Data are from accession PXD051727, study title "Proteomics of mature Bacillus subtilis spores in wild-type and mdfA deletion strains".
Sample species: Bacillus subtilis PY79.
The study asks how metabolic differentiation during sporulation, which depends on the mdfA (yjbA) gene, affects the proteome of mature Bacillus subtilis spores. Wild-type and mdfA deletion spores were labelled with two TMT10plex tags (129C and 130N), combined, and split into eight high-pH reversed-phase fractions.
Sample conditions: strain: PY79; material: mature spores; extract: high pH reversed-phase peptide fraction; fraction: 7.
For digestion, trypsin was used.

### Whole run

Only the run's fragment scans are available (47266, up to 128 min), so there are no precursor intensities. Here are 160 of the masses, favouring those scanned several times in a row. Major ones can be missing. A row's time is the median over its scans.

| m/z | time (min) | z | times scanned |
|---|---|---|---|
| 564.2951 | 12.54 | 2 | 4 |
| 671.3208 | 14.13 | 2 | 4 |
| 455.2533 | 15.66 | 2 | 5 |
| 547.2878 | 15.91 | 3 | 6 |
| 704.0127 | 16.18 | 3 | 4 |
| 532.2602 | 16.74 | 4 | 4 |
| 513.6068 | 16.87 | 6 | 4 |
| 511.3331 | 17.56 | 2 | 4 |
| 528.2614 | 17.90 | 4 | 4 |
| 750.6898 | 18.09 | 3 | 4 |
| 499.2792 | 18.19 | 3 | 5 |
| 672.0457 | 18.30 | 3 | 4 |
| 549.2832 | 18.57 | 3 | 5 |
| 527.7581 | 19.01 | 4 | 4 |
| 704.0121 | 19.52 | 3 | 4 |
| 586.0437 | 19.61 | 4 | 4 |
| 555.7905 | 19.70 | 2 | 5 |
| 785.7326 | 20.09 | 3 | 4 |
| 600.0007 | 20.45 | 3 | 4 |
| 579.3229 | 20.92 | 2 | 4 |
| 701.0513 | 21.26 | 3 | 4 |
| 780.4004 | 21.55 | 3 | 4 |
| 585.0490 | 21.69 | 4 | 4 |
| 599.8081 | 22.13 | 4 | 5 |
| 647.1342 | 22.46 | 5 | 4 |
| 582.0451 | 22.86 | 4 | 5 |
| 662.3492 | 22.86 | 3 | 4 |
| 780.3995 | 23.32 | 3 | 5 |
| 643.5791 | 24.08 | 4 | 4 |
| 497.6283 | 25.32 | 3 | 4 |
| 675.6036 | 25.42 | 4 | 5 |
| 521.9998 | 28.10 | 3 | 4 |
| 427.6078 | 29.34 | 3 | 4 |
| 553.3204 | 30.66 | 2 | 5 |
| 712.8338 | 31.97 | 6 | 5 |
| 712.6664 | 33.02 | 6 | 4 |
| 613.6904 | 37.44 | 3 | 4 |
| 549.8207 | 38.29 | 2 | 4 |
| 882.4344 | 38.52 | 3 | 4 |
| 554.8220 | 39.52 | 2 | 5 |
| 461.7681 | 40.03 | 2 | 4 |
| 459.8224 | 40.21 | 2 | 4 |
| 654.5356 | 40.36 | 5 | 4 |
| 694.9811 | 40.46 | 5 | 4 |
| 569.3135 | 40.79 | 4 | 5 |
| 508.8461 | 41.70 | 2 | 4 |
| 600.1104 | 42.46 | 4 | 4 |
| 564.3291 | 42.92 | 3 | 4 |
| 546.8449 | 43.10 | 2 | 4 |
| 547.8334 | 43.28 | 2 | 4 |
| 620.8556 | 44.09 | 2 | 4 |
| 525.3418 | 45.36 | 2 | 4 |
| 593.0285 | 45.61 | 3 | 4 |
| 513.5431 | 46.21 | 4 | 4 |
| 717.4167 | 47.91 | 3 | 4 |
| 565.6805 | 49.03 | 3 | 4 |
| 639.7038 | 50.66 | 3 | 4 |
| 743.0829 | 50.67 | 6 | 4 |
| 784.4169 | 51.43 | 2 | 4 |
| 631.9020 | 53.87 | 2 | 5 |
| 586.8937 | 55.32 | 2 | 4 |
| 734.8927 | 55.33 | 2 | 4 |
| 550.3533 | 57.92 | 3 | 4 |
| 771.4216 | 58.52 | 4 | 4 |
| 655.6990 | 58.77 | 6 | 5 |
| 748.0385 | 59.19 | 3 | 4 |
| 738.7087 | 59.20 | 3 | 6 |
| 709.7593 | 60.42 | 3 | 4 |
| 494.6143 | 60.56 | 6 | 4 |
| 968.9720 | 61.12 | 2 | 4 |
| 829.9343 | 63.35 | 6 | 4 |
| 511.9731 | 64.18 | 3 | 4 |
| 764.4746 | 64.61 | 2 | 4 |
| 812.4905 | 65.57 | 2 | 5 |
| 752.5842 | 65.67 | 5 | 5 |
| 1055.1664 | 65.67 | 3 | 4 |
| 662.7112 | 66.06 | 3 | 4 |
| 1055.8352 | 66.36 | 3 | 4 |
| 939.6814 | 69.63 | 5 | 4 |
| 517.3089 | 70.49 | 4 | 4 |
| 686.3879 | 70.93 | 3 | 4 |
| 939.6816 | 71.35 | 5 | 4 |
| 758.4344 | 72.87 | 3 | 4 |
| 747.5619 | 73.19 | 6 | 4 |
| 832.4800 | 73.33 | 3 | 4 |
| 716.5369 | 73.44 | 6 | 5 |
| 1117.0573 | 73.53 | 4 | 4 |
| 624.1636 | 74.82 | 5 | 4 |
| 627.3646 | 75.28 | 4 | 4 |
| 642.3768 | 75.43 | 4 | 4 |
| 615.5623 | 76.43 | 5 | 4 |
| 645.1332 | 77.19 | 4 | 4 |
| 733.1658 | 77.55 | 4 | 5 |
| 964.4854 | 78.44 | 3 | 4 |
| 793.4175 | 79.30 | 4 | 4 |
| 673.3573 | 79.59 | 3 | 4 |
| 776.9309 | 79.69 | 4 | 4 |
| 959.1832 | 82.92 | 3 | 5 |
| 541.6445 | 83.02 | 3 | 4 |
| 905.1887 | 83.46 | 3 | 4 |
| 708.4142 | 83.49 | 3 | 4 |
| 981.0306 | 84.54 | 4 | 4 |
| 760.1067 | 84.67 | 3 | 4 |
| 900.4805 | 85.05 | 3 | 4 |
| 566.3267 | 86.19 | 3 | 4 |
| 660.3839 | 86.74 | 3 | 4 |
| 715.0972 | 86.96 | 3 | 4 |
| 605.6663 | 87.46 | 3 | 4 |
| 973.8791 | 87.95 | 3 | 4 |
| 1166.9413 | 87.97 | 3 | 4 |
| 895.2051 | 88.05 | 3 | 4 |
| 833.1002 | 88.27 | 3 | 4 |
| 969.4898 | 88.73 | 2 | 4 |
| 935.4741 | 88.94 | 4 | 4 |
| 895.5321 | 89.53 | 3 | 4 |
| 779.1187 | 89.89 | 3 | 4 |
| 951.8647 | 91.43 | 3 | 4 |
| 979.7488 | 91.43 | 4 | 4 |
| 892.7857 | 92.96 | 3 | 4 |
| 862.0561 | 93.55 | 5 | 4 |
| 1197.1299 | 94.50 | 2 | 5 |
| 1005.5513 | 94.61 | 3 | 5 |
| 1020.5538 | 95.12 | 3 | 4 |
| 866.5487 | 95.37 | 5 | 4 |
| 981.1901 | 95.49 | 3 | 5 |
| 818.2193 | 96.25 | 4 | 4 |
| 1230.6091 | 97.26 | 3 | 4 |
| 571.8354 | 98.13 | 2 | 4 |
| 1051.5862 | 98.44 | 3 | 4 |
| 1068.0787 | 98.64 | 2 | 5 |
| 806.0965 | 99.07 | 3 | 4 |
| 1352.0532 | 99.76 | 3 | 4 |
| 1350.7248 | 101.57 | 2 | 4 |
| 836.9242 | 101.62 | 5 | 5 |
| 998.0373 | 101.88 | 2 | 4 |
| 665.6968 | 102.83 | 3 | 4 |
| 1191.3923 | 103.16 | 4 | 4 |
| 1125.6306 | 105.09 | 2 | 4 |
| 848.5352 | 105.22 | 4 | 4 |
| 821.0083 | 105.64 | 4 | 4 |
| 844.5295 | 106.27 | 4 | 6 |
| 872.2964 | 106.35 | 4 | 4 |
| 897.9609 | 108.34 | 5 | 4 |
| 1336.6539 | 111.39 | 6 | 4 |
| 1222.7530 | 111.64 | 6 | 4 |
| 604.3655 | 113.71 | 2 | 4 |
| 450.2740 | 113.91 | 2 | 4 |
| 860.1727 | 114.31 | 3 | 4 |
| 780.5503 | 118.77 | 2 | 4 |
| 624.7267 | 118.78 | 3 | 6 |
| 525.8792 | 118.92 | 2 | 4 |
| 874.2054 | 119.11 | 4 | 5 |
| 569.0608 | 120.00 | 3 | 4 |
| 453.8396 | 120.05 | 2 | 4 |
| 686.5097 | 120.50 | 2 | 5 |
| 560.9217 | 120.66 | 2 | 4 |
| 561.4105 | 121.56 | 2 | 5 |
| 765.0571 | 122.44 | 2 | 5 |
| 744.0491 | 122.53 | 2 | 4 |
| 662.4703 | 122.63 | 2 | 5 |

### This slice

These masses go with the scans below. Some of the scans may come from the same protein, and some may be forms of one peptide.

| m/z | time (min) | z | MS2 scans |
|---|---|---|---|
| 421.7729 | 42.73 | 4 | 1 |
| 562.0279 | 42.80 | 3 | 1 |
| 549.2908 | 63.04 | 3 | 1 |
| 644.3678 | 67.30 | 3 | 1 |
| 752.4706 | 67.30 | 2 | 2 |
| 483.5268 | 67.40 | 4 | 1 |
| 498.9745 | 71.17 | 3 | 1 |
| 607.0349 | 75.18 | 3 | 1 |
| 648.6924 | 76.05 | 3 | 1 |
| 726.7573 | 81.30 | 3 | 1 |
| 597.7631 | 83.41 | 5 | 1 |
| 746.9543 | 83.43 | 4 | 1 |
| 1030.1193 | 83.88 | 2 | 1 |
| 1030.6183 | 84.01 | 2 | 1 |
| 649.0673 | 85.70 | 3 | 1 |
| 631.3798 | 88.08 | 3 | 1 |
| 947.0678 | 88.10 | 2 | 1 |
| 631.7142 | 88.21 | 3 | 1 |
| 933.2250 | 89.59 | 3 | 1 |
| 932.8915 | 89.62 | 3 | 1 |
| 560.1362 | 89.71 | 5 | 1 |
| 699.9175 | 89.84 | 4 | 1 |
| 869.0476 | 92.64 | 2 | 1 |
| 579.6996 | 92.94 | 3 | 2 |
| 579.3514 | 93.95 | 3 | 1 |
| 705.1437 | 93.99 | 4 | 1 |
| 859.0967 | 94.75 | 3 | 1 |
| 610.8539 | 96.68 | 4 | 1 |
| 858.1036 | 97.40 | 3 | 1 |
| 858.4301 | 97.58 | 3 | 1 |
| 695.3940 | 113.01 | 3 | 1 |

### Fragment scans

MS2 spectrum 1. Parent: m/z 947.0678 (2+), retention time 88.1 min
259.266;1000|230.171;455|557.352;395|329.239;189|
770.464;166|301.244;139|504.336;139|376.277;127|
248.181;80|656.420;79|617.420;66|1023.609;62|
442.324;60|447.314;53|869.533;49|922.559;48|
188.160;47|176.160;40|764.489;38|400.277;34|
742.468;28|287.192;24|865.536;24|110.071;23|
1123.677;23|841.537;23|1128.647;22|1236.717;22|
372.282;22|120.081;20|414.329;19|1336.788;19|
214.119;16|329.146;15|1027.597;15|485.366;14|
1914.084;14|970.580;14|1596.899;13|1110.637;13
Top candidate: [TMT6plex]-VIDVNVTGTFLGAK[TMT6plex] isolated at M+1
ID confidence: 0.99
Also possible: none found
Source protein: Glucose 1-dehydrogenase 2 (ycdF, P80869)
Ions assigned:
imm. F	120.081
internal VN	214.119
whole tag	230.171
a1	301.244
internal DVN	329.146
b1	329.239
y1	376.277
a2	414.329
b2	442.324
y2	447.314
y3	504.336
b3	557.352
y4	617.420
b4	656.420
a5	742.468
y5	764.489
b5	770.464
a6	841.537
y6	865.536
b6	869.533
y7	922.559
b7	970.580
y8	1023.609
b8	1027.597
b9-H2O	1110.637
b9	1128.647
y10	1236.717

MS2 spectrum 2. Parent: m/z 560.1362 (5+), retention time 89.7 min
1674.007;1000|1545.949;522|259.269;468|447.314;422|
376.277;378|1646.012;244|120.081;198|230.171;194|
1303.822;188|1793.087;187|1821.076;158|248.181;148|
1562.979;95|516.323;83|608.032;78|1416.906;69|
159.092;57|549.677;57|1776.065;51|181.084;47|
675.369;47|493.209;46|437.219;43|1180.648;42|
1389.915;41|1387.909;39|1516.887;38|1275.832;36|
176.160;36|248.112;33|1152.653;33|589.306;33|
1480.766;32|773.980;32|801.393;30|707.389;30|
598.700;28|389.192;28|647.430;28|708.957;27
Top candidate: [TMT6plex]-K[TMT6plex]TK[TMT6plex]EEIEQFLTDSLAK[TMT6plex]
ID confidence: 0.99
Also possible: none found
Source protein: Thioredoxin-like protein YtpP (ytpP, O34357)
Ions assigned:
imm. F	120.081
whole tag	230.171
y1	376.277
y2	447.314
y4	647.430
b6++	708.957
a5	1275.832
b5	1303.822
b6	1416.906
b7	1545.949
a8	1646.012
b8	1674.007
a9	1793.087
b9	1821.076

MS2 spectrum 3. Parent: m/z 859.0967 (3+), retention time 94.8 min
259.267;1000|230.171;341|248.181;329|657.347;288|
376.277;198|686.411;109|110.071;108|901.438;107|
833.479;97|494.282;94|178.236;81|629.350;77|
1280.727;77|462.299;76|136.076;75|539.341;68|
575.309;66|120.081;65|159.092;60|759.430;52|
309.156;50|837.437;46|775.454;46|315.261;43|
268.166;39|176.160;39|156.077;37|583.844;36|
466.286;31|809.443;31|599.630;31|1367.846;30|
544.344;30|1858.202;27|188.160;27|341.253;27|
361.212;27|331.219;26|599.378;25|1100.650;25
Top candidate: [TMT6plex]-TYYPM[Oxidation]PGLASN[Deamidated]NWFFYK[TMT6plex] isolated at M+1
ID confidence: 0.50
Also possible: [TMT6plex]-TYYPM[Oxidation]PGLASNN[Deamidated]WFFYK[TMT6plex] isolated at M+1 (0.35)
Source protein: Ribonucleoside-diphosphate reductase subunit alpha (nrdE, P50620)
Ions assigned (top candidate):
imm. F	120.081
imm. Y	136.076
imm. W	159.092
whole tag	230.171
internal PGL	268.166
b1	331.219
y1	376.277
a2	466.286
b2	494.282
y2	539.341
a3	629.350
b3	657.347
y3	686.411
y4	833.479
y12++	837.437
b5	901.438

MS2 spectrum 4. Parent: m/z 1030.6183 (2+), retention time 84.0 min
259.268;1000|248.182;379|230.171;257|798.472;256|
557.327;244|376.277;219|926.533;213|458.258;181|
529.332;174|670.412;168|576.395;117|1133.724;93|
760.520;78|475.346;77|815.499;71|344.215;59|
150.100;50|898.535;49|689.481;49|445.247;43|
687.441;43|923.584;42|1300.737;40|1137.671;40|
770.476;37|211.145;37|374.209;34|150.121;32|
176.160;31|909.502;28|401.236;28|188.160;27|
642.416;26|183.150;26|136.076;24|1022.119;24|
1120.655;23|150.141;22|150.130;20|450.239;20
Top candidate: [TMT6plex]-NGGVLQQPLYALTVK[TMT6plex] isolated at M+1
ID confidence: 0.99
Also possible: none found
Source protein: General stress protein Ctc (ctc, P14194)
Ions assigned:
imm. Y	136.076
internal PL-CO	183.150
internal PL	211.145
whole tag	230.171
b1	344.215
internal PLY	374.209
y1	376.277
b2	401.236
internal PLYA	445.247
b3	458.258
y2	475.346
a4	529.332
b4	557.327
y3	576.395
a5	642.416
b5	670.412
y4	689.481
y5	760.520
a6	770.476
b6	798.472
a7	898.535
b7-NH3	909.502
y6	923.584
b7	926.533
y8	1133.724

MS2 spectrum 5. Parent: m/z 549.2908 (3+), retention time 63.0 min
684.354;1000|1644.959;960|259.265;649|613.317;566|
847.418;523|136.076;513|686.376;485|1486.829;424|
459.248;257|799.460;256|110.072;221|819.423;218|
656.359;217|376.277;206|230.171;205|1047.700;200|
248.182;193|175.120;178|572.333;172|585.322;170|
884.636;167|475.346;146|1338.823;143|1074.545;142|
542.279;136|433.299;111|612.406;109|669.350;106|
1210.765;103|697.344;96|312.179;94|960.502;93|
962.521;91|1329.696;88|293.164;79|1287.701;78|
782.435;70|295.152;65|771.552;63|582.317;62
Top candidate: [TMT6plex]-Q[Ammonia-loss]GSGAAYLNIFHR
ID confidence: 0.70
Also possible: anything else (0.30)
Source protein: Ribonucleoside-diphosphate reductase subunit alpha (nrdE, P50620), if the peptide is right
Ions assigned:
imm. H	110.072
imm. Y	136.076
y1	175.120
whole tag	230.171
y2-NH3	295.152
y2	312.179
y3	459.248
b4	542.279
y4	572.333
a5	585.322
b5	613.317
a6	656.359
y5-NH3	669.350
b6	684.354
y5	686.376
y6-NH3	782.435
y6	799.460
a7	819.423
b7	847.418
b8	960.502
y7	962.521
b9	1074.545

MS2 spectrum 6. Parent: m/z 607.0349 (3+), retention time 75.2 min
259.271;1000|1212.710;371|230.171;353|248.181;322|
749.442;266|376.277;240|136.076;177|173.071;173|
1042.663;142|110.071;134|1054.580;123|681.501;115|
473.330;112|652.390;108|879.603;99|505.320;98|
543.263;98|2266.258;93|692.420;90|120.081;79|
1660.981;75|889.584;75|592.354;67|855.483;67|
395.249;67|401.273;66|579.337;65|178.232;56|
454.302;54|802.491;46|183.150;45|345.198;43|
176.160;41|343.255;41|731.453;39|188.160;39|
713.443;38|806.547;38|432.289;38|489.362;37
Top candidate: [TMT6plex]-RIPLPTYPFEK[TMT6plex]
ID confidence: 0.98
Also possible: none found
Source protein: Polyketide synthase PksR (pksR, O31784)
Ions assigned:
imm. F	120.081
imm. Y	136.076
whole tag	230.171
y1	376.277
b6++	454.302
y2	505.320
y3	652.390
y4	749.442
b5	806.547
b6-H2O	889.584
Likely interfering peptide: [TMT6plex]-SYVLYYPIESK[TMT6plex] (3+, m/z 607.35): b3 579.337, y3 592.354, b4 692.420, y5 802.491, b5 855.483

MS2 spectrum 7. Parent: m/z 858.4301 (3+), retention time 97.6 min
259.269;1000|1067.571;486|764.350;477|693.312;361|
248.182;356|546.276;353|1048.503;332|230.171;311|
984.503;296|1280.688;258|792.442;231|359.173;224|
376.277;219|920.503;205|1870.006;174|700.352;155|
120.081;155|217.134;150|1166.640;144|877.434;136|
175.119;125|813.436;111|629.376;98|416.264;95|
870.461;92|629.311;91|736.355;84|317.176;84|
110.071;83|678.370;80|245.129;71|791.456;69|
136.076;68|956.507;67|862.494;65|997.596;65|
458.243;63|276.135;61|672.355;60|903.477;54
Top candidate: [TMT6plex]-SNDM[Oxidation]ALGNPFNVFQYNVLQR isolated at M+1
ID confidence: 0.98
Also possible: none found
Source protein: Thymidylate synthase 1 (thyA1, P0CI79)
Ions assigned:
imm. F	120.081
imm. Y	136.076
y1	175.119
internal PF-CO	217.134
whole tag	230.171
internal PF	245.129
internal FQ	276.135
internal NPF	359.173
y3	416.264
internal PFNV	458.243
b3	546.276
b4-CH4SO	629.311
y5	629.376
b4	693.312
b5-CH4SO	700.352
a5	736.355
b5	764.350
y6	792.442
b6-CH4SO	813.436
b7-CH4SO	870.461
b6	877.434
y7-NH3	903.477
y7	920.503
b8-CH4SO	984.503
b8	1048.503
y8	1067.571
y9	1166.640
y10	1280.688

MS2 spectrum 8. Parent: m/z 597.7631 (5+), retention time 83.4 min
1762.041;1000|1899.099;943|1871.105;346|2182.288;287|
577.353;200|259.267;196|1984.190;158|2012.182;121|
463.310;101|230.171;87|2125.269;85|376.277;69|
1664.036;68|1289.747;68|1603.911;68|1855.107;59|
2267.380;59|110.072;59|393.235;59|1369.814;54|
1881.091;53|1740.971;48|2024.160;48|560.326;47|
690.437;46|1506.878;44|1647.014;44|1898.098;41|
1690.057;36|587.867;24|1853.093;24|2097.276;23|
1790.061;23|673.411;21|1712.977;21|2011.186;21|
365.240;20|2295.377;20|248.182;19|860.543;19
Top candidate: [TMT6plex]-YPVIK[TMT6plex]DDK[TMT6plex]DHILGIINSK[TMT6plex]
ID confidence: 0.99
Also possible: none found
Source protein: UPF0053 protein YugS (yugS, O05241)
Ions assigned:
imm. H	110.072
whole tag	230.171
a1	365.240
y1	376.277
b1	393.235
y2	463.310
y3-NH3	560.326
y3	577.353
b6++	587.867
y4-NH3	673.411
y4	690.437
y6	860.543
b7	1289.747
b8	1647.014
b9	1762.041
a10	1871.105
b10-H2O	1881.091
b10	1899.099
a11	1984.190
b11	2012.182
a12	2097.276
b12	2125.269
b13	2182.288
a14	2267.380
b14	2295.377

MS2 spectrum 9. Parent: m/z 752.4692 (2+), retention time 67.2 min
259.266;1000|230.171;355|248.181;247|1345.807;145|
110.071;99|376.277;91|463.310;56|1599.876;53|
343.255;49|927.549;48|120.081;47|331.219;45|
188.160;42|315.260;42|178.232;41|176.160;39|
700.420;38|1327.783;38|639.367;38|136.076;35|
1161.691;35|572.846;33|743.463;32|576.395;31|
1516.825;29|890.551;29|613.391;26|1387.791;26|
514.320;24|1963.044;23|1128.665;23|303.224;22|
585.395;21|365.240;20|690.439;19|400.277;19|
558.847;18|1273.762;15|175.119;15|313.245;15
Top candidate: [TMT6plex]-LGGGVSLNLSK[TMT6plex] isolated at M+1
ID confidence: 0.99
Also possible: none found
Source protein: Ribonucleoside-diphosphate reductase subunit alpha (nrdE, P50620)
Ions assigned:
whole tag	230.171
a1	315.260
b1	343.255
y1	376.277
b2	400.277
y2	463.310
b4	514.320
y3	576.395
a5	585.395
b5	613.391
y4	690.439
b6	700.420
p-NH3++	743.463
y6	890.551
b8	927.549

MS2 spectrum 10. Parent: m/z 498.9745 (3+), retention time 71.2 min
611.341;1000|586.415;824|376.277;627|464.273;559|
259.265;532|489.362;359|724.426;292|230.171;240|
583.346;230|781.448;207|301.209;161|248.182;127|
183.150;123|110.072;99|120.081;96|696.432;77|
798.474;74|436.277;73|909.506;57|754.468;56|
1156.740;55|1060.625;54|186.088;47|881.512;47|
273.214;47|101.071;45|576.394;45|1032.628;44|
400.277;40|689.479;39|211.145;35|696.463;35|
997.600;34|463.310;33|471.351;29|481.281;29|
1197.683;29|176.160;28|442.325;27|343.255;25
Top candidate: [TMT6plex]-AYFLGQPIK[TMT6plex]
ID confidence: 0.99
Also possible: none found
Source protein: UPF0053 protein YugS (yugS, O05241)
Ions assigned:
imm. Q	101.071
imm. F	120.081
internal PI-CO	183.150
internal GQ	186.088
internal PI	211.145
whole tag	230.171
a1	273.214
b1	301.209
y1	376.277
a2	436.277
b2	464.273
y2-H2O	471.351
y2	489.362
a3	583.346
y3	586.415
b3	611.341
a4	696.432
y4-H2O	696.463
b4	724.426
y5-NH3	754.468
b5	781.448
a6	881.512
b6	909.506

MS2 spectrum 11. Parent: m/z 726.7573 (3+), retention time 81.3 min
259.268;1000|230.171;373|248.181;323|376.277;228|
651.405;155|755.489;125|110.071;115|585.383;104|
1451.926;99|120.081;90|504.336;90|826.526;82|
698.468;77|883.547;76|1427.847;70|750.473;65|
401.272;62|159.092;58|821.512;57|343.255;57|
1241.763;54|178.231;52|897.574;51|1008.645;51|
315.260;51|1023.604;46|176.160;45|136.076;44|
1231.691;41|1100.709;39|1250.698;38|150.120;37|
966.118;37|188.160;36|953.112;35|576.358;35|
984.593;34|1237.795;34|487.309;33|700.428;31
Top candidate: [TMT6plex]-ILEIGAGTGGTSAAVFQK[TMT6plex]
ID confidence: 0.99
Also possible: none found
Source protein: Polyketide synthase PksR (pksR, O31784)
Ions assigned:
imm. F	120.081
whole tag	230.171
a1	315.260
b1	343.255
y1	376.277
y2-NH3	487.309
y2	504.336
b3	585.383
y3	651.405
b4	698.468
y4	750.473
b5	755.489
y5	821.512
b6	826.526
b7	883.547
b8	984.593
b9-H2O	1023.604

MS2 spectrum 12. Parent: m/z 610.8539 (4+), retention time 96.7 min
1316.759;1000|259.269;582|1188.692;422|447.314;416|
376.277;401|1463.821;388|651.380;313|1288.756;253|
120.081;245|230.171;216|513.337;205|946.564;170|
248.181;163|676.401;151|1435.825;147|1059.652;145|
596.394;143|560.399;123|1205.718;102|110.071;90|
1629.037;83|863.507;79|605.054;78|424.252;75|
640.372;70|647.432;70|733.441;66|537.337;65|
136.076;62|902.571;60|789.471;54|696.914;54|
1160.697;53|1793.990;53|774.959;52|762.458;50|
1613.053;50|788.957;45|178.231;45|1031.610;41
Top candidate: [TMT6plex]-TK[TMT6plex]EEIEQFLTDSLAK[TMT6plex] isolated at M+1
ID confidence: 0.90
Also possible: none found
Source protein: Thioredoxin-like protein YtpP (ytpP, O34357)
Ions assigned:
imm. F	120.081
whole tag	230.171
y1	376.277
y2	447.314
y3	560.399
y4	647.432
y5	762.458
b9++	788.957
y6	863.507
b4	946.564
b5	1059.652
a6	1160.697
b6	1188.692
a7	1288.756
b7	1316.759
a8	1435.825
b8	1463.821

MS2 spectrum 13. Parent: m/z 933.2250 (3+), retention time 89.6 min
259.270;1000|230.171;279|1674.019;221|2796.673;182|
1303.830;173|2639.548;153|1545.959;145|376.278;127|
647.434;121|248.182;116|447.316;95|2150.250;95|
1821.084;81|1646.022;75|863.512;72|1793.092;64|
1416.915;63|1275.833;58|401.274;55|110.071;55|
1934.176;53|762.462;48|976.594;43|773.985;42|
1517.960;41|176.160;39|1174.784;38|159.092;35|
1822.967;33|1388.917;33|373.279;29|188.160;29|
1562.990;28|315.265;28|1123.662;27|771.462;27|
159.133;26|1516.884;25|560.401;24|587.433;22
Top candidate: [TMT6plex]-K[TMT6plex]TK[TMT6plex]EEIEQFLTDSLAK[TMT6plex] isolated at M+1
ID confidence: 0.99
Also possible: none found
Source protein: Thioredoxin-like protein YtpP (ytpP, O34357)
Ions assigned:
whole tag	230.171
y1	376.278
y2	447.316
y3	560.401
b1	587.433
y4	647.434
y5	762.462
y6	863.512
y7	976.594
y8	1123.662
b4	1174.784
a5	1275.833
b5	1303.830
a6	1388.917
b6	1416.915
a7	1517.960
b7	1545.959
a8	1646.022
b8	1674.019
a9	1793.092
b9	1821.084
b10	1934.176
b12	2150.250
p	2796.673

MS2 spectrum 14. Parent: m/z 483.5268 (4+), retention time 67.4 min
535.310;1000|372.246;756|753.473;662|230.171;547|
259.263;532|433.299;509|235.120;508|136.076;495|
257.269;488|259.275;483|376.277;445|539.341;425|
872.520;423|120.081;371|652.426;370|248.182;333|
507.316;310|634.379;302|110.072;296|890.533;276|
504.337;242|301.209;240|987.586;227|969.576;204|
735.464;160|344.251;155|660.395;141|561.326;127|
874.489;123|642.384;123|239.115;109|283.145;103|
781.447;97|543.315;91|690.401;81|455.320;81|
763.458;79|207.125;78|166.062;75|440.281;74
Top candidate: [TMT6plex]-AAYVFYPHTIYK[TMT6plex]
ID confidence: 0.99
Also possible: none found
Source protein: Ribonucleoside-diphosphate reductase subunit alpha (nrdE, P50620)
Ions assigned:
imm. H	110.072
imm. F	120.081
imm. Y	136.076
internal PH-CO	207.125
whole tag	230.171
internal PH	235.120
internal HT	239.115
b1	301.209
a2	344.251
b2	372.246
y1	376.277
a3	507.316
b3	535.310
y2	539.341
b4	634.379
y3	652.426
y4-H2O	735.464
y4	753.473
b5	781.447
y5-H2O	872.520
y5	890.533
y6-H2O	969.576
y6	987.586

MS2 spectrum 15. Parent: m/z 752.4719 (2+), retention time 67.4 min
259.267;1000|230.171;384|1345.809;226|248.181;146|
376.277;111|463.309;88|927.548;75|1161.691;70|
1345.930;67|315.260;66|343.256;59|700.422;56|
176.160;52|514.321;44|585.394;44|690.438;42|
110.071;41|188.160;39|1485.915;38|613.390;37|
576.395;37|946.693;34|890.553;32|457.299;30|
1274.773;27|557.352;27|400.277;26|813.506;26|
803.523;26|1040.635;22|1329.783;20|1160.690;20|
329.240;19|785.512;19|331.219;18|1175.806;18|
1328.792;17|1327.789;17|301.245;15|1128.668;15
Top candidate: [TMT6plex]-LGGGVSLNLSK[TMT6plex] isolated at M+1
ID confidence: 0.99
Also possible: none found
Source protein: Ribonucleoside-diphosphate reductase subunit alpha (nrdE, P50620)
Ions assigned:
whole tag	230.171
a1	315.260
b1	343.256
y1	376.277
b2	400.277
b3	457.299
y2	463.309
b4	514.321
y3	576.395
a5	585.394
b5	613.390
y4	690.438
b6	700.422
y5-H2O	785.512
y5	803.523
b7	813.506
y6	890.553
b8	927.548
b9	1040.635
y10	1160.690
y10 13C	1161.691

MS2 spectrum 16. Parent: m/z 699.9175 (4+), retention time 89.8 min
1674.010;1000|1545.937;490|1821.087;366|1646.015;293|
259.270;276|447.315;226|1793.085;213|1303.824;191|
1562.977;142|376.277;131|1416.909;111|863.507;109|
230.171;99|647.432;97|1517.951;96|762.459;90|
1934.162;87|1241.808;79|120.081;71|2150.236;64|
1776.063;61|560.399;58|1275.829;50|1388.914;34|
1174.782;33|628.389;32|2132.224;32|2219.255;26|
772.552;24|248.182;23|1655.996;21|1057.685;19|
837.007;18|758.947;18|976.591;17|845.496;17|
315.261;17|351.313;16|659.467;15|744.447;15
Same neutral mass as scan 2, in a different charge state and at about the same time. The peaks in common include that scan's b5, b6, b8, b9, y1, y2 and y4.
Top candidate: [TMT6plex]-K[TMT6plex]TK[TMT6plex]EEIEQFLTDSLAK[TMT6plex]
ID confidence: 0.99
Also possible: none found
Source protein: Thioredoxin-like protein YtpP (ytpP, O34357)
Ions assigned:
imm. F	120.081
whole tag	230.171
y1	376.277
y2	447.315
y3	560.399
y4	647.432
y5-H2O	744.447
y5	762.459
y6-H2O	845.496
y6	863.507
y7	976.591
b4	1174.782
a5	1275.829
b5	1303.824
a6	1388.914
b6	1416.909
a8	1646.015
b8-H2O	1655.996
b8	1674.010
a9	1793.085
b9	1821.087
b10	1934.162
b12-H2O	2132.224
b12	2150.236
b13-H2O	2219.255
Likely interfering peptide: [TMT6plex]-LGIDLGIIK[TMT6plex] (2+, m/z 700.47): b4 628.389, y4 659.467, y5 772.552, y8 1057.685

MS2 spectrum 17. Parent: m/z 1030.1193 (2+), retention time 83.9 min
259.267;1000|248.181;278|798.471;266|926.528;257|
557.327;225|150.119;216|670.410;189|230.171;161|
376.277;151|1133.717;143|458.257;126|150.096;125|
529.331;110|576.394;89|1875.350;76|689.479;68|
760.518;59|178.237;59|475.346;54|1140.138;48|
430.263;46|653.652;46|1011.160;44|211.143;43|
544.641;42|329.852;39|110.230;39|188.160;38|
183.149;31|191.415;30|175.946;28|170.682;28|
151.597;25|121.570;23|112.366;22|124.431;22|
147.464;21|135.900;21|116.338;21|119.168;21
Top candidate: [TMT6plex]-NGGVLQQPLYALTVK[TMT6plex]
ID confidence: 0.99
Also possible: none found
Source protein: General stress protein Ctc (ctc, P14194)
Ions assigned:
whole tag	230.171
y1	376.277
a3	430.263
b3	458.257
y2	475.346
a4	529.331
b4	557.327
y3	576.394
b5	670.410
y4	689.479
y5	760.518
b6	798.471
b7	926.528
y8	1133.717

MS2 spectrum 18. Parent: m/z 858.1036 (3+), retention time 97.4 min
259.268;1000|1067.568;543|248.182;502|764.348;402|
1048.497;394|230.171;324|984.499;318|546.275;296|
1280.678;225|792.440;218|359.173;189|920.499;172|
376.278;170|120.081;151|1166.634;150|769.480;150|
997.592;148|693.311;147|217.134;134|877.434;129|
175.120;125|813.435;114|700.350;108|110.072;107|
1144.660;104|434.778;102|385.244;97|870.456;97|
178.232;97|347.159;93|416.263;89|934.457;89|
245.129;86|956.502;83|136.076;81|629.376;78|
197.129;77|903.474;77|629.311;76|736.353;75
Top candidate: [TMT6plex]-SNDM[Oxidation]ALGNPFNVFQYNVLQR
ID confidence: 0.90
Also possible: none found
Source protein: Thymidylate synthase 1 (thyA1, P0CI79)
Ions assigned:
imm. F	120.081
imm. Y	136.076
y1	175.120
internal PF-CO	217.134
whole tag	230.171
internal PF	245.129
internal NPF	359.173
y3	416.263
b3	546.275
b4-CH4SO	629.311
y5	629.376
b4	693.311
b5-CH4SO	700.350
a5	736.353
b5	764.348
y6	792.440
b6-CH4SO	813.435
b7-CH4SO	870.456
b6	877.434
y7-NH3	903.474
y7	920.499
b7	934.457
b8-CH4SO	984.499
b8	1048.497
y8	1067.568
y9	1166.634
y10	1280.678

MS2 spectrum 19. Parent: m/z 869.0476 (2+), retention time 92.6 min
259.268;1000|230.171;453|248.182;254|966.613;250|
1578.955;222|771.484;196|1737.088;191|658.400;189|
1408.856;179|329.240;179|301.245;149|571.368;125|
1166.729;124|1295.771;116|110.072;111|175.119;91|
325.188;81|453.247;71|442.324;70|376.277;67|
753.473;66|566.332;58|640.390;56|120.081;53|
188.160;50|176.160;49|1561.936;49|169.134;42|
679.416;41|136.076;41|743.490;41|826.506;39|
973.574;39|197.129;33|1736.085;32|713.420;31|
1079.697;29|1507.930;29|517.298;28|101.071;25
Top candidate: [TMT6plex]-VIESIPVQQLLIR
ID confidence: 0.99
Also possible: none found
Source protein: UPF0053 protein YugS (yugS, O05241)
Ions assigned:
imm. Q	101.071
y1	175.119
whole tag	230.171
a1	301.245
internal PVQ	325.188
b1	329.240
b2	442.324
internal PVQQ	453.247
internal PVQQL	566.332
b3	571.368
b4-H2O	640.390
b4	658.400
internal PVQQLL	679.416
a5	743.490
b5-H2O	753.473
b5	771.484
y8	966.613
y9	1079.697
y10	1166.729
y11	1295.771
y12	1408.856
p	1737.088

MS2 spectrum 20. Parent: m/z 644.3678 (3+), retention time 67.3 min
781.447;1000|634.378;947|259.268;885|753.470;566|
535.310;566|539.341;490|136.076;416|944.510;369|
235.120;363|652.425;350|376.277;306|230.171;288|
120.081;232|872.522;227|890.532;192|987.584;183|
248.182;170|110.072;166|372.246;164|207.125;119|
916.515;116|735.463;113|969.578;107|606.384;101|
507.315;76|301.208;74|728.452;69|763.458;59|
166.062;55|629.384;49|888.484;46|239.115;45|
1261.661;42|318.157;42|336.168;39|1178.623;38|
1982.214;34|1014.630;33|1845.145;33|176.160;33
The same neutral mass as scan 14, in a different charge state and at about the same time. The peaks in common include scan 14's b4, b5, y1, y2, y3, y4, y5 and y6.
Top candidate: [TMT6plex]-AAYVFYPHTIYK[TMT6plex]
ID confidence: 0.99
Also possible: none found
Source protein: Ribonucleoside-diphosphate reductase subunit alpha (nrdE, P50620)
Ions assigned:
imm. H	110.072
imm. F	120.081
imm. Y	136.076
internal PH-CO	207.125
whole tag	230.171
internal PH	235.120
internal HT	239.115
b1	301.208
internal PHT-H2O	318.157
internal PHT	336.168
b2	372.246
y1	376.277
a3	507.315
b3	535.310
y2	539.341
a4	606.384
b4	634.378
y3	652.425
y4-H2O	735.463
y4	753.470
b5	781.447
y5-H2O	872.522
y5	890.532
a6	916.515
b6	944.510
y6-H2O	969.578
y6	987.584
b8	1178.623
b9-H2O	1261.661

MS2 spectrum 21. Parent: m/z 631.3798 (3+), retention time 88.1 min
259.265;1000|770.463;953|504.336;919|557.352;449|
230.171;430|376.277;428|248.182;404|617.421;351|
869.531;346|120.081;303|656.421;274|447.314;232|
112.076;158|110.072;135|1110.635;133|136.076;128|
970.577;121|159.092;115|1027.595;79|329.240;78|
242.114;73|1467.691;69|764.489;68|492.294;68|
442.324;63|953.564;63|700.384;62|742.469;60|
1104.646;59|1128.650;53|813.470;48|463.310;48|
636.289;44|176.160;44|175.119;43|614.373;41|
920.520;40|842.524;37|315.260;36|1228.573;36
Top candidate: [TMT6plex]-VIDVNVTGTFLGAK[TMT6plex]
ID confidence: 0.99
Also possible: none found
Source protein: Glucose 1-dehydrogenase 2 (ycdF, P80869)
Ions assigned:
imm. F	120.081
whole tag	230.171
b1	329.240
y1	376.277
b2	442.324
y2	447.314
y3	504.336
b3	557.352
y4	617.421
b4	656.421
a5	742.469
y5	764.489
b5	770.463
b6	869.531
b7	970.577
b8	1027.595
b9-H2O	1110.635
b9	1128.650

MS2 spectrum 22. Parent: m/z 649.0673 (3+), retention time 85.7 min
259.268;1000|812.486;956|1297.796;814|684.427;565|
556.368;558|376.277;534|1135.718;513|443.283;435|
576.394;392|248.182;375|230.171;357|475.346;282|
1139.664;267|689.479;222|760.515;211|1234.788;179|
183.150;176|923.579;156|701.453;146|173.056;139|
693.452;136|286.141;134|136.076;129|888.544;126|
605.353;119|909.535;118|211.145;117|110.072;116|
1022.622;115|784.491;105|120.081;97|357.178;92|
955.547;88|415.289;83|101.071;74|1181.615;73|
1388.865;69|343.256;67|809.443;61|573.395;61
Relative to scan 17, this peptide measures about 114.04 Da lighter. The peaks in common include that scan's y1, y2, y3, y4 and y5. Shifted by that mass: that scan's b4 to 443.283 (b3 here), b5 to 556.368 (b4 here), b6 to 684.427 (b5 here), b7 to 812.486 (b6 here).
Top candidate: [TMT6plex]-GGVLQQPLYALTVK[TMT6plex]
ID confidence: 0.99
Also possible: none found
Source protein: General stress protein Ctc (ctc, P14194)
Ions assigned:
imm. Q	101.071
imm. Y	136.076
internal PL-CO	183.150
internal PL	211.145
whole tag	230.171
y1	376.277
a3	415.289
b3	443.283
y2	475.346
b4	556.368
y3	576.394
b5	684.427
y4	689.479
y5	760.515
a6	784.491
b6	812.486
b7	909.535
y6	923.579
b8	1022.622

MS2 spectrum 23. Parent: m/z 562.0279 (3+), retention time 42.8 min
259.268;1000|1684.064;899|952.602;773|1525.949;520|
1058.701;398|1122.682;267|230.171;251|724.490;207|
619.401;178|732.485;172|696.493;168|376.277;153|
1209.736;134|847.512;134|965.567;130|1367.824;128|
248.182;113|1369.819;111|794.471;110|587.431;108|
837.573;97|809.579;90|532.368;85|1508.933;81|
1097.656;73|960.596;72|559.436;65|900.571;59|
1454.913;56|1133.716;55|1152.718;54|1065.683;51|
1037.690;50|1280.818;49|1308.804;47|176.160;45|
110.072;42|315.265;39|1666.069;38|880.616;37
Top candidate: [TMT6plex]-K[TMT6plex]HLDISGVK[TMT6plex]
ID confidence: 0.99
Also possible: none found
Source protein: Spore protein YabP (yabP, P37558)
Ions assigned:
imm. H	110.072
whole tag	230.171
y1	376.277
y3	532.368
a1	559.436
b1	587.431
y4	619.401
a2	696.493
b2	724.490
y5	732.485
a3	809.579
b3	837.573
y6	847.512
b4	952.602
y7	960.596
a5	1037.690
b5	1065.683
y8	1097.656
b6	1152.718
b7	1209.736
a8	1280.818
b8	1308.804

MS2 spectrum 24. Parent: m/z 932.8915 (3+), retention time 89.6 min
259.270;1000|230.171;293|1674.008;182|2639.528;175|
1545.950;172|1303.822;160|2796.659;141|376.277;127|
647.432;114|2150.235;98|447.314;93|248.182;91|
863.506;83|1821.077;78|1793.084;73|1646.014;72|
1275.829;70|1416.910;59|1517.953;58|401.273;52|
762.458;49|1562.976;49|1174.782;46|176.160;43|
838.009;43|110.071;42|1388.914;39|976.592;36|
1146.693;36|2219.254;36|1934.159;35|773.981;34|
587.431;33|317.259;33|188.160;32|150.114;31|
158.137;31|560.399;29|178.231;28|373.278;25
Same neutral mass as scan 2, at another charge and at about the same time. Recurring here: scan 2's b5, b6, b7, b8, b9, y1, y2 and y4.
Top candidate: [TMT6plex]-K[TMT6plex]TK[TMT6plex]EEIEQFLTDSLAK[TMT6plex]
ID confidence: 0.99
Also possible: none found
Source protein: Thioredoxin-like protein YtpP (ytpP, O34357)
Ions assigned:
whole tag	230.171
y1	376.277
y2	447.314
y3	560.399
b1	587.431
y4	647.432
y5	762.458
y6	863.506
y7	976.592
b4	1174.782
a5	1275.829
b5	1303.822
a6	1388.914
b6	1416.910
a7	1517.953
b7	1545.950
a8	1646.014
b8	1674.008
a9	1793.084
b9	1821.077
b10	1934.159
b12	2150.235
b13-H2O	2219.254
p	2796.659

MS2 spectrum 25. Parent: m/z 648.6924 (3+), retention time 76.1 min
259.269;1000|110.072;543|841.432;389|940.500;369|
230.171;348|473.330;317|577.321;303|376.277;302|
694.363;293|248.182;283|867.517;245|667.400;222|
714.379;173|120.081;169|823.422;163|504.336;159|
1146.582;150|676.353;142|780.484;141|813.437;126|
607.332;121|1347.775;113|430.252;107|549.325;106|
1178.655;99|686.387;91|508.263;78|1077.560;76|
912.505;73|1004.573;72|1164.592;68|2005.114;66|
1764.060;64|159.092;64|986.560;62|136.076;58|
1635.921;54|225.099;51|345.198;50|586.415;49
Top candidate: [TMT6plex]-DYVSFVHSLYQK[TMT6plex]
ID confidence: 0.99
Also possible: none found
Source protein: Putative ABC transporter ATP-binding protein AlbC (albC, P71009)
Ions assigned:
imm. H	110.072
imm. F	120.081
imm. Y	136.076
internal HS	225.099
whole tag	230.171
b1	345.198
y1	376.277
y2	504.336
b2	508.263
b3	607.332
y3	667.400
b4-H2O	676.353
b4	694.363
y4	780.484
a5	813.437
b5-H2O	823.422
b5	841.432
y5	867.517
a6	912.505
b6	940.500
y6-H2O	986.560
y6	1004.573
b7	1077.560
b8-H2O	1146.582
b8	1164.592

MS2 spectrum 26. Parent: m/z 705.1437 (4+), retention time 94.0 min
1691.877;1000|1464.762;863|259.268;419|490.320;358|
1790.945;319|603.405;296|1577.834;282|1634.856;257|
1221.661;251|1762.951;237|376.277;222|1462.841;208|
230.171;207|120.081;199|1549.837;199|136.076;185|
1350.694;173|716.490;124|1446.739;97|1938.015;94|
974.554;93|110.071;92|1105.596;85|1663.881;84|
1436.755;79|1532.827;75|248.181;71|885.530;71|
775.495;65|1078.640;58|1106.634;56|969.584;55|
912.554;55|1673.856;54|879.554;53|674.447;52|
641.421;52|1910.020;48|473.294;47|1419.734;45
Top candidate: [TMT6plex]-AIFLTHGHDENIGGVFYLLNK[TMT6plex] isolated at M+1
ID confidence: 0.90
Also possible: none found
Source protein: Ribonuclease J2 (rnjB, O31760)
Ions assigned:
imm. H	110.071
imm. F	120.081
imm. Y	136.076
whole tag	230.171
y1	376.277
y2-NH3	473.294
y2	490.320
y3	603.405
b4	674.447
y4	716.490
b5	775.495
y5	879.554
b6	912.554
b7	969.584
a8	1078.640
b8	1106.634
b9	1221.661
b10	1350.694
b11-H2O	1446.739
a12	1549.837
b12	1577.834
b13	1634.856
a14	1663.881
b14-H2O	1673.856
b14	1691.877
a15	1762.951
b15	1790.945
a16	1910.020
b16	1938.015

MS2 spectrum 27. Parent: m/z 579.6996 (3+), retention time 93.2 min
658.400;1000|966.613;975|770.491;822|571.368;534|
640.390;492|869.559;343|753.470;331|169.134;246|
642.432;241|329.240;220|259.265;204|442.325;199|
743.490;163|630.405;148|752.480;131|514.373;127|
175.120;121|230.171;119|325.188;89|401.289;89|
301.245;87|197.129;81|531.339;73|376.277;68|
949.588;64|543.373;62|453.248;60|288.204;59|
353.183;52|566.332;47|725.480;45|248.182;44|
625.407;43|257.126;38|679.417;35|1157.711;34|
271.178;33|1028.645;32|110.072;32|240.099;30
The same neutral mass as scan 19, in a different charge state. Recurring here: scan 19's b1, b2, b3, b4, y1 and y8.
Top candidate: [TMT6plex]-VIESIPVQQLLIR
ID confidence: 0.99
Also possible: none found
Source protein: UPF0053 protein YugS (yugS, O05241)
Ions assigned:
internal PV-CO	169.134
y1	175.120
internal PV	197.129
whole tag	230.171
internal QQ	257.126
y2-NH3	271.178
y2	288.204
a1	301.245
internal PVQ	325.188
b1	329.240
y3	401.289
b2	442.325
internal PVQQ	453.248
y4	514.373
a3	543.373
internal PVQQL	566.332
b3	571.368
y5-NH3	625.407
a4	630.405
b4-H2O	640.390
y5	642.432
b4	658.400
internal PVQQLL	679.417
b5-H2O	753.470
y6	770.491
y7	869.559
b7-H2O	949.588
y8	966.613

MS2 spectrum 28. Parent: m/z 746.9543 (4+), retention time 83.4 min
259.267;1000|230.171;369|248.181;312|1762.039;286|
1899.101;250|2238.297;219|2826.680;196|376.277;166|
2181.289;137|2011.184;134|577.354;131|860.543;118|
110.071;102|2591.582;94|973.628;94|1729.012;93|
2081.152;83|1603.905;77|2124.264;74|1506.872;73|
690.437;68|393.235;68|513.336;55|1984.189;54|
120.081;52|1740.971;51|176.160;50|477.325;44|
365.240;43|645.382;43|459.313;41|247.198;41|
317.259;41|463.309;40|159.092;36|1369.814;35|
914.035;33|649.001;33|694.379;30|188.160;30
The same neutral mass as scan 8, at another charge and at about the same time. Shared peaks include scan 8's b1, b9, b10, y1, y2, y3, y4 and y6.
Top candidate: [TMT6plex]-YPVIK[TMT6plex]DDK[TMT6plex]DHILGIINSK[TMT6plex]
ID confidence: 0.99
Also possible: none found
Source protein: UPF0053 protein YugS (yugS, O05241)
Ions assigned:
imm. H	110.071
whole tag	230.171
a1	365.240
y1	376.277
b1	393.235
y2	463.309
y3	577.354
b7++	645.382
y4	690.437
y6	860.543
y7	973.628
b9	1762.039
b10	1899.101

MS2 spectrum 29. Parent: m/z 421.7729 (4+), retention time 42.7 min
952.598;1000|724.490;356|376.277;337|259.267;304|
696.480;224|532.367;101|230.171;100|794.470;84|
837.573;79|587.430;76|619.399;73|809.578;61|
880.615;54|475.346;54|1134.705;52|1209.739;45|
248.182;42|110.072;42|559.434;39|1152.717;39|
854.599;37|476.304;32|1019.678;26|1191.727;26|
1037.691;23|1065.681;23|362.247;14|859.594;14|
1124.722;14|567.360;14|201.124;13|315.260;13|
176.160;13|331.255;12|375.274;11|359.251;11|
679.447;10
The same neutral mass as scan 23, at another charge and at about the same time. Shared peaks include scan 23's b3, b4, b5, b6, b7, y1, y3 and y4.
Top candidate: [TMT6plex]-K[TMT6plex]HLDISGVK[TMT6plex]
ID confidence: 0.99
Also possible: none found
Source protein: Spore protein YabP (yabP, P37558)
Ions assigned:
imm. H	110.072
internal IS	201.124
whole tag	230.171
y1-NH3	359.251
y1	376.277
y2	475.346
y3	532.367
a1	559.434
b1	587.430
y4	619.399
b2	724.490
a3	809.578
b3	837.573
b4	952.598
a5	1037.691
b5	1065.681
a6	1124.722
b6-H2O	1134.705
b6	1152.717
b7-H2O	1191.727
b7	1209.739

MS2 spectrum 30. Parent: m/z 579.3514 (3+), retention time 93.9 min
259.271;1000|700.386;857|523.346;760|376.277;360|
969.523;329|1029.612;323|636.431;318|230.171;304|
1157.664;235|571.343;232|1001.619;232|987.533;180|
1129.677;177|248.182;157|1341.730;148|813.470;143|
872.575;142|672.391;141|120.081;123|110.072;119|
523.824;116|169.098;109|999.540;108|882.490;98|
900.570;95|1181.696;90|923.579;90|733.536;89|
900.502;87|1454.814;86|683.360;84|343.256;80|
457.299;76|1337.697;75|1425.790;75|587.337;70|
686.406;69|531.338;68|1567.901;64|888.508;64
Top candidate: [TMT6plex]-LNNEISSLIFK[TMT6plex]
ID confidence: 0.99
Also possible: none found
Source protein: Phosphoribosylaminoimidazole-succinocarboxamide synthase (purC, P12046)
Ions assigned:
imm. F	120.081
whole tag	230.171
b1	343.256
y1	376.277
b2	457.299
y2	523.346
b3	571.343
y3	636.431
a4	672.391
b4-NH3	683.360
b4	700.386
b5	813.470
b6-H2O	882.490
b6	900.502
y6	923.579
b7-H2O	969.523
b7	987.533

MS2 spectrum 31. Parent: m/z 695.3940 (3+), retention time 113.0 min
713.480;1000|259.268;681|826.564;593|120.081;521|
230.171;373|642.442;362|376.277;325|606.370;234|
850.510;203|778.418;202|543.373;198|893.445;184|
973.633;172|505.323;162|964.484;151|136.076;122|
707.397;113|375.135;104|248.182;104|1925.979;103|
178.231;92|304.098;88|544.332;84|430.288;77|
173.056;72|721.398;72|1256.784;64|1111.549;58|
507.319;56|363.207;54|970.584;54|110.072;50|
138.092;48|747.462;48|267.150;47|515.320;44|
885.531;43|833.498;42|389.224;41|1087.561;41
Top candidate: [TMT6plex]-ISIVALFFAN[Deamidated]GDTEK[TMT6plex]
ID confidence: 0.99
Also possible: none found
Source protein: Ribonucleoside-diphosphate reductase subunit alpha (nrdE, P50620)
Ions assigned:
imm. F	120.081
internal N[Deamidated]G	173.056
whole tag	230.171
y1	376.277
b2	430.288
y2	505.323
b3	543.373
y3	606.370
b4	642.442
b5	713.480
y4	721.398
y5	778.418
b6	826.564
y6	893.445
y7	964.484
b7	973.633
y8	1111.549

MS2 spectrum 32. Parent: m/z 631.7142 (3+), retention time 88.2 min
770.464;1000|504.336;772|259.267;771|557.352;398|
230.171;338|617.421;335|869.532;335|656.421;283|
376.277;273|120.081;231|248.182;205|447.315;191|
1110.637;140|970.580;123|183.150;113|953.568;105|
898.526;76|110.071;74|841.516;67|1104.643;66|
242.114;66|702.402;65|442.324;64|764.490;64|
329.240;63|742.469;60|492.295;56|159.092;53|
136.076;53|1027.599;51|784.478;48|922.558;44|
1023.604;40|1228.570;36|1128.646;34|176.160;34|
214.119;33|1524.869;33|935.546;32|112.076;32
Top candidate: [TMT6plex]-VIDVNVTGTFLGAK[TMT6plex] isolated at M+1
ID confidence: 0.99
Also possible: none found
Source protein: Glucose 1-dehydrogenase 2 (ycdF, P80869)
Ions assigned:
imm. F	120.081
internal VN	214.119
whole tag	230.171
b1	329.240
y1	376.277
b2	442.324
y2	447.315
y3	504.336
b3	557.352
y4	617.421
b4	656.421
a5	742.469
y5	764.490
b5	770.464
b6	869.532
y7	922.558
b7	970.580
y8	1023.604
b8	1027.599
b9-H2O	1110.637
b9	1128.646

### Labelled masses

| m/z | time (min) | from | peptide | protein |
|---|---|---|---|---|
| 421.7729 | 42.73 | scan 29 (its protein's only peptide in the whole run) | [TMT6plex]-K[TMT6plex]HLDISGVK[TMT6plex] | yabP (rests on one peptide) |
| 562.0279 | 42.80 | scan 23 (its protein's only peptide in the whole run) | [TMT6plex]-K[TMT6plex]HLDISGVK[TMT6plex] | yabP (rests on one peptide) |
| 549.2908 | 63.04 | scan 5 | [TMT6plex]-Q[Ammonia-loss]GSGAAYLNIFHR (uncertain) | nrdE, if the peptide is right |
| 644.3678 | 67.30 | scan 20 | [TMT6plex]-AAYVFYPHTIYK[TMT6plex] | nrdE |
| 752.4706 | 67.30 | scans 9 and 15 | [TMT6plex]-LGGGVSLNLSK[TMT6plex] isolated at M+1 | nrdE |
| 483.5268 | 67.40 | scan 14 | [TMT6plex]-AAYVFYPHTIYK[TMT6plex] | nrdE |
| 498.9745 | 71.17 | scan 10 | [TMT6plex]-AYFLGQPIK[TMT6plex] | yugS |
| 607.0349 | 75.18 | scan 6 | [TMT6plex]-RIPLPTYPFEK[TMT6plex] | pksR |
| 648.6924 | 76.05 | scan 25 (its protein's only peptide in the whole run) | [TMT6plex]-DYVSFVHSLYQK[TMT6plex] | albC (rests on one peptide) |
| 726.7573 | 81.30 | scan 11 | [TMT6plex]-ILEIGAGTGGTSAAVFQK[TMT6plex] | pksR |
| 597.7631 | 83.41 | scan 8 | [TMT6plex]-YPVIK[TMT6plex]DDK[TMT6plex]DHILGIINSK[TMT6plex] | yugS |
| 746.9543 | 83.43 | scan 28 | [TMT6plex]-YPVIK[TMT6plex]DDK[TMT6plex]DHILGIINSK[TMT6plex] | yugS |
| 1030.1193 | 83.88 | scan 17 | [TMT6plex]-NGGVLQQPLYALTVK[TMT6plex] | ctc |
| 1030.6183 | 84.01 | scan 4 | [TMT6plex]-NGGVLQQPLYALTVK[TMT6plex] isolated at M+1 | ctc |
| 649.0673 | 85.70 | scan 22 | [TMT6plex]-GGVLQQPLYALTVK[TMT6plex] | ctc |
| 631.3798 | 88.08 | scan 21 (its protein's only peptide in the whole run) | [TMT6plex]-VIDVNVTGTFLGAK[TMT6plex] | ycdF (rests on one peptide) |
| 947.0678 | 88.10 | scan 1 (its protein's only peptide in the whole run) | [TMT6plex]-VIDVNVTGTFLGAK[TMT6plex] isolated at M+1 | ycdF (rests on one peptide) |
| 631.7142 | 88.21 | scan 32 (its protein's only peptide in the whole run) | [TMT6plex]-VIDVNVTGTFLGAK[TMT6plex] isolated at M+1 | ycdF (rests on one peptide) |
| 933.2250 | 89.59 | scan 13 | [TMT6plex]-K[TMT6plex]TK[TMT6plex]EEIEQFLTDSLAK[TMT6plex] isolated at M+1 | ytpP |
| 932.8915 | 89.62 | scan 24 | [TMT6plex]-K[TMT6plex]TK[TMT6plex]EEIEQFLTDSLAK[TMT6plex] | ytpP |
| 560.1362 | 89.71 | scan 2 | [TMT6plex]-K[TMT6plex]TK[TMT6plex]EEIEQFLTDSLAK[TMT6plex] | ytpP |
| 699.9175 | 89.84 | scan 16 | [TMT6plex]-K[TMT6plex]TK[TMT6plex]EEIEQFLTDSLAK[TMT6plex] | ytpP |
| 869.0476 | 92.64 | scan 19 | [TMT6plex]-VIESIPVQQLLIR | yugS |
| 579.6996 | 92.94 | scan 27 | [TMT6plex]-VIESIPVQQLLIR | yugS |
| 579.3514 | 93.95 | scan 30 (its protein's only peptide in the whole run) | [TMT6plex]-LNNEISSLIFK[TMT6plex] | purC (rests on one peptide) |
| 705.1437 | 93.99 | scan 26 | [TMT6plex]-AIFLTHGHDENIGGVFYLLNK[TMT6plex] isolated at M+1 | rnjB |
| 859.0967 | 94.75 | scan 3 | [TMT6plex]-TYYPM[Oxidation]PGLASN[Deamidated]NWFFYK[TMT6plex] isolated at M+1 (uncertain) | nrdE |
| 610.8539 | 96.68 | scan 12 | [TMT6plex]-TK[TMT6plex]EEIEQFLTDSLAK[TMT6plex] isolated at M+1 | ytpP |
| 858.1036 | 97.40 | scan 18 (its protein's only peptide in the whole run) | [TMT6plex]-SNDM[Oxidation]ALGNPFNVFQYNVLQR | thyA1 (rests on one peptide) |
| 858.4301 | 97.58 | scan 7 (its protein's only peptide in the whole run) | [TMT6plex]-SNDM[Oxidation]ALGNPFNVFQYNVLQR isolated at M+1 | thyA1 (rests on one peptide) |
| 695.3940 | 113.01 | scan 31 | [TMT6plex]-ISIVALFFAN[Deamidated]GDTEK[TMT6plex] | nrdE |

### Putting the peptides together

- Scans 2, 12, 13, 16 and 24: 2 peptides of Thioredoxin-like protein YtpP (ytpP, O34357). These scans cover residues 91-106 of its 107 residues.
- Scans 3, 9, 14, 15, 20 and 31: 4 peptides of Ribonucleoside-diphosphate reductase subunit alpha (nrdE, P50620). These scans cover residues 122-136, 195-205, 297-308 and 611-627 of its 700 residues. Scan 5 may belong here too.
- Scans 4, 17 and 22: 2 peptides of General stress protein Ctc (ctc, P14194). These scans cover residues 116-130 of its 204 residues.
- Scans 6 and 11: 2 peptides of Polyketide synthase PksR (pksR, O31784). These scans cover residues 164-181 and 2103-2113 of its 2543 residues.
- Scans 8, 10, 19, 27 and 28: 3 peptides of UPF0053 protein YugS (yugS, O05241). These scans cover residues 250-267, 272-280 and 291-303 of its 429 residues.